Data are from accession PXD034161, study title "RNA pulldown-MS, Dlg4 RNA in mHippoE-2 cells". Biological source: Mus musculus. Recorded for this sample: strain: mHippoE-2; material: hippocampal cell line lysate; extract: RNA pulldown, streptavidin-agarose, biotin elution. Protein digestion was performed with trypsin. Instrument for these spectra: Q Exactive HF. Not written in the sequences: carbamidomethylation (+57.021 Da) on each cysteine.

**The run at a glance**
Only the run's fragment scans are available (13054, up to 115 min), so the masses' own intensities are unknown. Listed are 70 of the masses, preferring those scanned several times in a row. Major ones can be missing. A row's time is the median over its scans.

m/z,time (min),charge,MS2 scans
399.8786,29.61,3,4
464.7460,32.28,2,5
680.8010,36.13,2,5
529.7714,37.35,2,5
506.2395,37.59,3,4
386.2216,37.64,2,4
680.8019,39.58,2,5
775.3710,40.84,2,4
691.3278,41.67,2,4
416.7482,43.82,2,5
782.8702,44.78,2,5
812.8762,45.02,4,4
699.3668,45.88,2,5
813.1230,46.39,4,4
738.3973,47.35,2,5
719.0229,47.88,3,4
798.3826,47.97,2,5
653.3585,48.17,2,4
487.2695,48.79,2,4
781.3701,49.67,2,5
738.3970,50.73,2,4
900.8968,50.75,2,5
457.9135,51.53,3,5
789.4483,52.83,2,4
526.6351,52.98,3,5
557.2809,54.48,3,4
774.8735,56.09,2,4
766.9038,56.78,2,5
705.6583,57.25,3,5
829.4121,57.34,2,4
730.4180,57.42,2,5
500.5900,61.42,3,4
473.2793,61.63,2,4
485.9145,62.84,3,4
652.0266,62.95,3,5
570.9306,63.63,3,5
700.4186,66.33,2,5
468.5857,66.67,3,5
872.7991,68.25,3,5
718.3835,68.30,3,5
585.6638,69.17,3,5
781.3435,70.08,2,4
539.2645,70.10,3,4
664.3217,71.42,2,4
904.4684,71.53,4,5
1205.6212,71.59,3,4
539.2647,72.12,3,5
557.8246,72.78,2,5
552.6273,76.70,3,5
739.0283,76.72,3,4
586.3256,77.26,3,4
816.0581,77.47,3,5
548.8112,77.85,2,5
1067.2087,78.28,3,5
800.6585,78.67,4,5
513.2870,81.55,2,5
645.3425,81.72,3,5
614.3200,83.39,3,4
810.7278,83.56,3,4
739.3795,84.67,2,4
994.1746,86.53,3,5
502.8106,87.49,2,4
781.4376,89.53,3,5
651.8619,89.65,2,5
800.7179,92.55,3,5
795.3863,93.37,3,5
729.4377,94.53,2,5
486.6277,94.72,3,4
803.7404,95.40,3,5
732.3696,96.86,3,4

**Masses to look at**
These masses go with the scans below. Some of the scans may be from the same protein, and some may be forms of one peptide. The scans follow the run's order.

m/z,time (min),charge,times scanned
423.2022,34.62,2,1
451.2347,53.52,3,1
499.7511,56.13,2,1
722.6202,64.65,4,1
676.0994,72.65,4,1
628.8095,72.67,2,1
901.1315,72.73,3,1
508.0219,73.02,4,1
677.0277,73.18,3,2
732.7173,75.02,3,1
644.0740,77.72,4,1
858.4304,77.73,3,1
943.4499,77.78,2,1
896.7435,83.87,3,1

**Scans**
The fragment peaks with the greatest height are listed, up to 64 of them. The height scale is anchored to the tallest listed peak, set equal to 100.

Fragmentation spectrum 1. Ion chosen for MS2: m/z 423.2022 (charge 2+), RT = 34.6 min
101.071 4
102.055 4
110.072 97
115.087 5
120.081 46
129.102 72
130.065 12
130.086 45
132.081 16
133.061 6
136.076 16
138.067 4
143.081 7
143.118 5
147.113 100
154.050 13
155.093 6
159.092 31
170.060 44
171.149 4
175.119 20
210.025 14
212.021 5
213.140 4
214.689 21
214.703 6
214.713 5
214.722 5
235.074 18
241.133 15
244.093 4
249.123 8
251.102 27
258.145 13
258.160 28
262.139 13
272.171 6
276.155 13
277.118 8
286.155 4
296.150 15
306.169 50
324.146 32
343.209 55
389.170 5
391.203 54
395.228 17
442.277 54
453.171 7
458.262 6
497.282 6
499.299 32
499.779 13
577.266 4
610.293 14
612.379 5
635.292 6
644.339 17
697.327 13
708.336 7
Matched peaks: none made
Assignment: not identified

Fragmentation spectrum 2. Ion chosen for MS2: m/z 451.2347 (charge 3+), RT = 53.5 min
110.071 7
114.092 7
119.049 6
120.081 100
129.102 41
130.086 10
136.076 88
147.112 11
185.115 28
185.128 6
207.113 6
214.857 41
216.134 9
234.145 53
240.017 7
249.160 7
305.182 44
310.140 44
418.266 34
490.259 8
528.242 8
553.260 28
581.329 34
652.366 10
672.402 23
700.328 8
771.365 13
Matched peaks: 147.112 = y1 +K; 234.145 = y2 +S; 305.182 = y3 +A; 418.266 = y4 +L; 581.329 = y5 +Y; 652.366 = y6 +A; 553.260 = b5; 700.328 = b6 +F; 771.365 = b7 +A; 129.102 = y1-H2O; 130.086 = y1-NH3; 216.134 = a2; 185.128 = internal-LA; 310.140 = internal-PPD; 528.242 = internal-PPDFA; 120.081 = immonium F; 136.076 = immonium Y
Assignment: DKPPDFAYLASK
Confidence: 0.99
Protein: RNA N(6)-adenosine-methyltransferase METTL16 (Mettl16, Q9CQG2)

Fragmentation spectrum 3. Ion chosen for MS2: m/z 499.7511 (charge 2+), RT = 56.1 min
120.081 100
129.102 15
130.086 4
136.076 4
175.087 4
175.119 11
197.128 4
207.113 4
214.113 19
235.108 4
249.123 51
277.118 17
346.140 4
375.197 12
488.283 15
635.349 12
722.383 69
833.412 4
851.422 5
Matched peaks: 175.119 = y1 +R; 375.197 = y3 +AE; 488.283 = y4 +L; 635.349 = y5 +F; 722.383 = y6 +S; 851.422 = y7 +E; 277.118 = b2 +FE; 833.412 = y7-H2O; 346.140 = b3-H2O; 249.123 = a2; 207.113 = internal-SF-CO; 235.108 = internal-SF; 120.081 = immonium F
Assignment: FESFLAER
Confidence: 0.99
Protein: Putative helicase MOV-10 (Mov10, P23249)

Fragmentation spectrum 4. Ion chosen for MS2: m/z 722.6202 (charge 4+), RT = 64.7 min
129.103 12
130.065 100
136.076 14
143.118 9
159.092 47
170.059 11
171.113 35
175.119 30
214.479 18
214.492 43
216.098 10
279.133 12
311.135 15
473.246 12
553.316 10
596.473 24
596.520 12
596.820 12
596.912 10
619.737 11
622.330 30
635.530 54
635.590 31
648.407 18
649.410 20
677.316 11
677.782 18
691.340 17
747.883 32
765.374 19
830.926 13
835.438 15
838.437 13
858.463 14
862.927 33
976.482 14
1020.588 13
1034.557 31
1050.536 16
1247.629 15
Matched peaks: 175.119 = y1 +R; 1034.557 = y9; 691.340 = y12++ +M(ox)AE; 747.883 = y13++ +I; 976.482 = y18++; 622.330 = b6; 835.438 = b8 +VN; 1050.536 = b11 +TGG; 862.927 = b17++; 1247.629 = b13-NH3; 216.098 = internal-TGG
Assignment: RPPPSSVNTGGITEIM(ox)AEGGELEFVKR
Confidence: 0.90
Protein: RNA N(6)-adenosine-methyltransferase METTL16 (Mettl16, Q9CQG2)

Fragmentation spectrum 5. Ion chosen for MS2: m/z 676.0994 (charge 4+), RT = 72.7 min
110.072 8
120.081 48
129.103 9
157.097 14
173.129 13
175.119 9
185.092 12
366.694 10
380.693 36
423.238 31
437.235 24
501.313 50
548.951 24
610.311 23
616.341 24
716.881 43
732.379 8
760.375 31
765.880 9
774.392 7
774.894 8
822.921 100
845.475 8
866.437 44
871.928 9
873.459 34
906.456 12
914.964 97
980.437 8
Matched peaks: 175.119 = y1 +R; 501.313 = y5; 616.341 = y6 +D; 716.881 = y13++; 774.392 = y14++ +D; 822.921 = y15++ +P; 548.951 = y15+++; 866.437 = y16++ +S; 914.964 = y17++ +P; 610.311 = y17+++; 760.375 = b6; 380.693 = b6++; 873.459 = b7 +I; 437.235 = b7++; 765.880 = y14-NH3++; 906.456 = y17-NH3++; 732.379 = a6; 129.103 = internal-GV-CO; 157.097 = internal-GV; 185.092 = internal-PS; 110.072 = immonium H; 120.081 = immonium F; 774.894 = y14++ isotope
Assignment: KFHEAFIPSPDGDRDIFIDGVVAR
Confidence: 0.90
Protein: DIS3-like exonuclease 2 (Dis3l2, Q8CI75)

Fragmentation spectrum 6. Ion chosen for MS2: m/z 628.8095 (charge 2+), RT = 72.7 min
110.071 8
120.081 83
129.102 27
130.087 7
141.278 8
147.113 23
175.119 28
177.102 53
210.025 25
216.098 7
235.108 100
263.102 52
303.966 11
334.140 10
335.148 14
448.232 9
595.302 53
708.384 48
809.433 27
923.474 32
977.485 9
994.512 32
Matched peaks: 175.119 = y1 +R; 335.148 = y2 +C; 448.232 = y3 +I; 595.302 = y4 +F; 708.384 = y5 +L; 809.433 = y6 +T; 923.474 = y7 +N; 994.512 = y8 +A; 263.102 = b2 +DF; 334.140 = b3 +A; 977.485 = y8-NH3; 235.108 = a2; 216.098 = internal-NT; 120.081 = immonium F
Assignment: DFANTLFICR
Confidence: 0.99
Protein: DIS3-like exonuclease 2 (Dis3l2, Q8CI75)

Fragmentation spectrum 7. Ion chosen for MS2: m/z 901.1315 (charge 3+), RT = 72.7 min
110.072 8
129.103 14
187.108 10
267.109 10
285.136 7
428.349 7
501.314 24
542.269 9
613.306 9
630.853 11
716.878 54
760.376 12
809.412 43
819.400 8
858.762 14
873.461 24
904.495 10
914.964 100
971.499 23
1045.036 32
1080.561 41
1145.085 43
Same neutral mass as scan 5, at another charge and at about the same time. Recurring here: scan 5's b6, b7, y5, y13++ and y17++.
Matched peaks: 501.314 = y5; 630.853 = y11++; 716.878 = y13++ +GD; 914.964 = y17++; 971.499 = y18++ +I; 1045.036 = y19++ +F; 1080.561 = y20++ +A; 1145.085 = y21++ +E; 542.269 = b4; 613.306 = b5 +A; 760.376 = b6 +F; 873.461 = b7 +I; 267.109 = internal-HE; 285.136 = internal-FH; 110.072 = immonium H
Assignment: KFHEAFIPSPDGDRDIFIDGVVAR
Confidence: 0.90
Protein: DIS3-like exonuclease 2 (Dis3l2, Q8CI75)

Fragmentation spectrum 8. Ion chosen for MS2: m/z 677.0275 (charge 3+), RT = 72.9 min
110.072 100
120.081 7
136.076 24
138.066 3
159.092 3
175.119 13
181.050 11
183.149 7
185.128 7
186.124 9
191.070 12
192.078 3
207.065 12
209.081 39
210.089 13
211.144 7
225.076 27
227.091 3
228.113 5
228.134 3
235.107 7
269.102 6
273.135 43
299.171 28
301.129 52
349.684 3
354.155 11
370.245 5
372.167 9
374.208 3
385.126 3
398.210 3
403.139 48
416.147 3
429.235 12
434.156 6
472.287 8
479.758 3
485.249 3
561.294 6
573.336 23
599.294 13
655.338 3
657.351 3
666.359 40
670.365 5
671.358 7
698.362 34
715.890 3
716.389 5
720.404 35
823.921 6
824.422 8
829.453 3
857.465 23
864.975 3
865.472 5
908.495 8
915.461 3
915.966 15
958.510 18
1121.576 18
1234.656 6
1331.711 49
Matched peaks: 175.119 = y1 +R; 472.287 = y4 +SPI; 573.336 = y5 +T; 720.404 = y6 +F; 857.465 = y7 +H; 429.235 = y7++; 958.510 = y8 +T; 479.758 = y8++; 1121.576 = y9 +Y; 561.294 = y9++; 1234.656 = y10 +L; 1331.711 = y11 +P; 666.359 = y11++; 715.890 = y12++ +V; 829.453 = y14++ +LN; 864.975 = y15++ +A; 301.129 = b2 +HY; 372.167 = b3 +A; 485.249 = b4 +L; 599.294 = b5 +N; 698.362 = b6 +V; 349.684 = b6++; 398.210 = b7++ +P; 908.495 = b8 +L; 655.338 = b11++ +YTH; 228.134 = y4-NH3++; 657.351 = y11-H2O++; 354.155 = b3-H2O; 273.135 = a2; 670.365 = a6; 183.149 = internal-PL-CO; 185.128 = internal-AL; 211.144 = internal-PL; 235.107 = internal-YA; 299.171 = internal-ALN; 374.208 = internal-PLY; 110.072 = immonium H; 120.081 = immonium F; 136.076 = immonium Y; 865.472 = y15++ isotope
Assignment: HYALNVPLYTHFTSPIR
Confidence: 0.99
Protein: DIS3-like exonuclease 2 (Dis3l2, Q8CI75)

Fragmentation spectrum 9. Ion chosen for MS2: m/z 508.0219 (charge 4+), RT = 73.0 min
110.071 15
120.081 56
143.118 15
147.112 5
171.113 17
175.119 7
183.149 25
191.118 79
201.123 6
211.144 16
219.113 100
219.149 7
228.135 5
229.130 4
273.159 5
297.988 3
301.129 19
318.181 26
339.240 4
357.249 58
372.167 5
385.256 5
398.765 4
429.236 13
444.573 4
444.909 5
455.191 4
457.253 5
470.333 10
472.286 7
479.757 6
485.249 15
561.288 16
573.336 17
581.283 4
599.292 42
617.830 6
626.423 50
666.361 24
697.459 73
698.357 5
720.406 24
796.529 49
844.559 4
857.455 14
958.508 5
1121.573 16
Same neutral mass as scan 8, at another charge and at about the same time. Recurring here: scan 8's y6, y7, y7++, y8, y8++, y9, y9++ and y11++.
Matched peaks: 175.119 = y1 +R; 385.256 = y3 +PI; 472.286 = y4 +S; 573.336 = y5 +T; 720.406 = y6 +F; 857.455 = y7 +H; 429.236 = y7++; 958.508 = y8 +T; 479.757 = y8++; 1121.573 = y9 +Y; 561.288 = y9++; 617.830 = y10++ +L; 666.361 = y11++ +P; 444.573 = y11+++; 301.129 = b2 +HY; 372.167 = b3 +A; 485.249 = b4 +L; 599.292 = b5 +N; 698.357 = b6 +V; 228.135 = y4-NH3++; 581.283 = b5-H2O; 457.253 = a4; 110.071 = immonium H; 120.081 = immonium F; 444.909 = y11+++ isotope
Assignment: HYALNVPLYTHFTSPIR
Confidence: 0.99
Protein: DIS3-like exonuclease 2 (Dis3l2, Q8CI75)
Probably co-isolated: AFVAGVLPLK [z=2] - 147.112 = y1; 219.113 = b2; 318.181 = b3; 357.249 = y3; 470.333 = y4; 626.423 = y6; 697.459 = y7; 796.529 = y8

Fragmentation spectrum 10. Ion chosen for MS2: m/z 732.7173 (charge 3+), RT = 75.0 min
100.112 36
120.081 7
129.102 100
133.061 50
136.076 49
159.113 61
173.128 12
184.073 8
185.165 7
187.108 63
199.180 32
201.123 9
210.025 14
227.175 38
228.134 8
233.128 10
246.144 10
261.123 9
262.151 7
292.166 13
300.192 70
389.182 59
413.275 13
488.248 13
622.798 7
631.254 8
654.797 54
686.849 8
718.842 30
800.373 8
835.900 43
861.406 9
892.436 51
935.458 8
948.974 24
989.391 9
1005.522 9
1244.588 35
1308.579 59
Matched peaks: 935.458 = y8; 1308.579 = y11 +PM(ox)E; 654.797 = y11++; 718.842 = y12++ +K; 800.373 = y13++ +Y; 835.900 = y14++ +A; 892.436 = y15++ +L; 948.974 = y16++ +L; 1005.522 = y17++ +L; 187.108 = b2 +SV; 300.192 = b3 +L; 413.275 = b4 +L; 861.406 = y7-NH3; 1244.588 = y11-CH4SO; 622.798 = y11-CH4SO++; 686.849 = y12-CH4SO++; 159.113 = a2; 199.180 = internal-LL-CO; 227.175 = internal-LL; 292.166 = internal-YK; 120.081 = immonium F; 136.076 = immonium Y
Assignment: SVLLLAYKPM(ox)EGNFEEIAR
Confidence: 0.90
Protein: DNA damage-binding protein 1 (Ddb1, Q3U1J4)

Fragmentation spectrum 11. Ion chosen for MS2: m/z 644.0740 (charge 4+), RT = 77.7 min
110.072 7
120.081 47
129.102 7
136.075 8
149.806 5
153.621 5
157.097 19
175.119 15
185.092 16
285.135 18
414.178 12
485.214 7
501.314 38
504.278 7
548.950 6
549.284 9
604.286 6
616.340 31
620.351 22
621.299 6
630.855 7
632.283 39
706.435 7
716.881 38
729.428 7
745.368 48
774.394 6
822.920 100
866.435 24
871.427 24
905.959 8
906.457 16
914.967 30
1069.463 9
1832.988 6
Compared with scan 5, this peptide measures about 128.10 Da lighter. Recurring here: scan 5's y5, y6, y13++, y14++, y15++, y15+++, y16++ and y17++. Shifted by that mass: that scan's b6 to 632.283 (b5 here), b7 to 745.368 (b6 here).
Matched peaks: 175.119 = y1 +R; 501.314 = y5; 616.340 = y6 +D; 729.428 = y7 +I; 630.855 = y11++; 716.881 = y13++ +GD; 774.394 = y14++ +D; 822.920 = y15++ +P; 548.950 = y15+++; 866.435 = y16++ +S; 914.967 = y17++ +P; 285.135 = b2 +FH; 414.178 = b3 +E; 485.214 = b4 +A; 632.283 = b5 +F; 745.368 = b6 +I; 905.959 = y17-H2O++; 906.457 = y17-NH3++; 604.286 = a5; 129.102 = internal-GV-CO; 157.097 = internal-GV; 185.092 = internal-PS; 110.072 = immonium H; 120.081 = immonium F; 549.284 = y15+++ isotope
Assignment: FHEAFIPSPDGDRDIFIDGVVAR
Confidence: 0.99
Protein: DIS3-like exonuclease 2 (Dis3l2, Q8CI75)

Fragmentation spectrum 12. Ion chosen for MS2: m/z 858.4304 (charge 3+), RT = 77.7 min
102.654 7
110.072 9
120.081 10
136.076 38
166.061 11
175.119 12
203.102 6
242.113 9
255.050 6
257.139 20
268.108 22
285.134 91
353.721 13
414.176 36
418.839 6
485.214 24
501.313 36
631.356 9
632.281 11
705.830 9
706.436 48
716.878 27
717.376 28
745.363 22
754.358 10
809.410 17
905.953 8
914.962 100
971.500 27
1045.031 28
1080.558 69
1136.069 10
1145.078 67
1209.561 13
The same neutral mass as scan 11, in a different charge state and at about the same time. Recurring here: scan 11's b3, b4, b5, b6, y1, y5, y13++ and y17++.
Matched peaks: 175.119 = y1 +R; 501.313 = y5; 716.878 = y13++; 914.962 = y17++; 971.500 = y18++ +I; 1045.031 = y19++ +F; 1080.558 = y20++ +A; 1145.078 = y21++ +E; 809.410 = y22+++ +H; 285.134 = b2 +FH; 414.176 = b3 +E; 485.214 = b4 +A; 632.281 = b5 +F; 745.363 = b6 +I; 905.953 = y17-H2O++; 1136.069 = y21-H2O++; 257.139 = a2; 717.376 = a6; 110.072 = immonium H; 120.081 = immonium F
Assignment: FHEAFIPSPDGDRDIFIDGVVAR
Confidence: 0.90
Protein: DIS3-like exonuclease 2 (Dis3l2, Q8CI75)

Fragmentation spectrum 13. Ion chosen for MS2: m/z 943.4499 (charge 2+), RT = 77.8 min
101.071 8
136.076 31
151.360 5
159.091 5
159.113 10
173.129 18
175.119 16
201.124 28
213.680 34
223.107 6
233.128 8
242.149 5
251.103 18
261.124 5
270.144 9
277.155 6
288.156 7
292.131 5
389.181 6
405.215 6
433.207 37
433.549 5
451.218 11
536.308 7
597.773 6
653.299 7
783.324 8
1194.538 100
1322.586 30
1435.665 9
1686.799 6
Matched peaks: 175.119 = y1 +R; 783.324 = y5; 1194.538 = y9; 597.773 = y9++; 1322.586 = y10 +Q; 201.124 = b2 +SI; 288.156 = b3 +S; 451.218 = b4 +Y; 270.144 = b3-H2O; 433.207 = b4-H2O; 173.129 = a2; 223.107 = internal-SY-CO; 242.149 = internal-IQ; 251.103 = internal-SY; 277.155 = internal-YI; 405.215 = internal-YIQ; 101.071 = immonium Q; 136.076 = immonium Y; 159.091 = immonium W
Assignment: SISYIQPNTVCFWDR
Confidence: 0.99
Protein: Myeloid-associated differentiation marker (Myadm, O35682)

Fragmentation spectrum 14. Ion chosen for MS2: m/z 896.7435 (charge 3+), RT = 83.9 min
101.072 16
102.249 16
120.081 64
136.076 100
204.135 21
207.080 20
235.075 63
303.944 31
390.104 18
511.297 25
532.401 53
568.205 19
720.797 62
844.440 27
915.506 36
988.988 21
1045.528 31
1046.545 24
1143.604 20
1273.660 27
Matched peaks: 204.135 = y2 +GK; 511.297 = y5 +GHL; 915.506 = y9; 1143.604 = y11 +DL; 235.075 = b2 +M(ox)S; 568.205 = b5 +FGE; 207.080 = a2; 101.072 = immonium Q; 120.081 = immonium F; 136.076 = immonium Y
Assignment: M(ox)SFGEIEEDAYQEDLGFSLGHLGK
Confidence: 0.90
Protein: U4/U6 small nuclear ribonucleoprotein Prp31 (Prpf31, Q8CCF0)

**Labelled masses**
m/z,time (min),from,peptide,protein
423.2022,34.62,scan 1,not assigned,-
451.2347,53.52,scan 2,DKPPDFAYLASK,Mettl16
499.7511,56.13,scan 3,FESFLAER,Mov10
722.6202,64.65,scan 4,RPPPSSVNTGGITEIM(ox)AEGGELEFVKR,Mettl16
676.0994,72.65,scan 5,KFHEAFIPSPDGDRDIFIDGVVAR,Dis3l2
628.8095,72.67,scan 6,DFANTLFICR,Dis3l2
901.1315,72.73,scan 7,KFHEAFIPSPDGDRDIFIDGVVAR,Dis3l2
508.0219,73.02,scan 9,HYALNVPLYTHFTSPIR,Dis3l2
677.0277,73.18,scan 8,HYALNVPLYTHFTSPIR,Dis3l2
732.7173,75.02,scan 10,SVLLLAYKPM(ox)EGNFEEIAR,Ddb1
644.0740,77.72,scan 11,FHEAFIPSPDGDRDIFIDGVVAR,Dis3l2
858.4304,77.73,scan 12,FHEAFIPSPDGDRDIFIDGVVAR,Dis3l2
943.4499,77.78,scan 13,SISYIQPNTVCFWDR,Myadm
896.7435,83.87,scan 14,M(ox)SFGEIEEDAYQEDLGFSLGHLGK,Prpf31

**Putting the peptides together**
- Scans 2 and 4: 2 peptides of RNA N(6)-adenosine-methyltransferase METTL16 (Mettl16, Q9CQG2). These scans cover residues 15-26 and 204-230 of its 553 residues.
- Scans 5, 6, 7, 8, 9, 11 and 12: 4 peptides of DIS3-like exonuclease 2 (Dis3l2, Q8CI75). These scans cover residues 79-102, 293-302 and 686-702 of its 870 residues.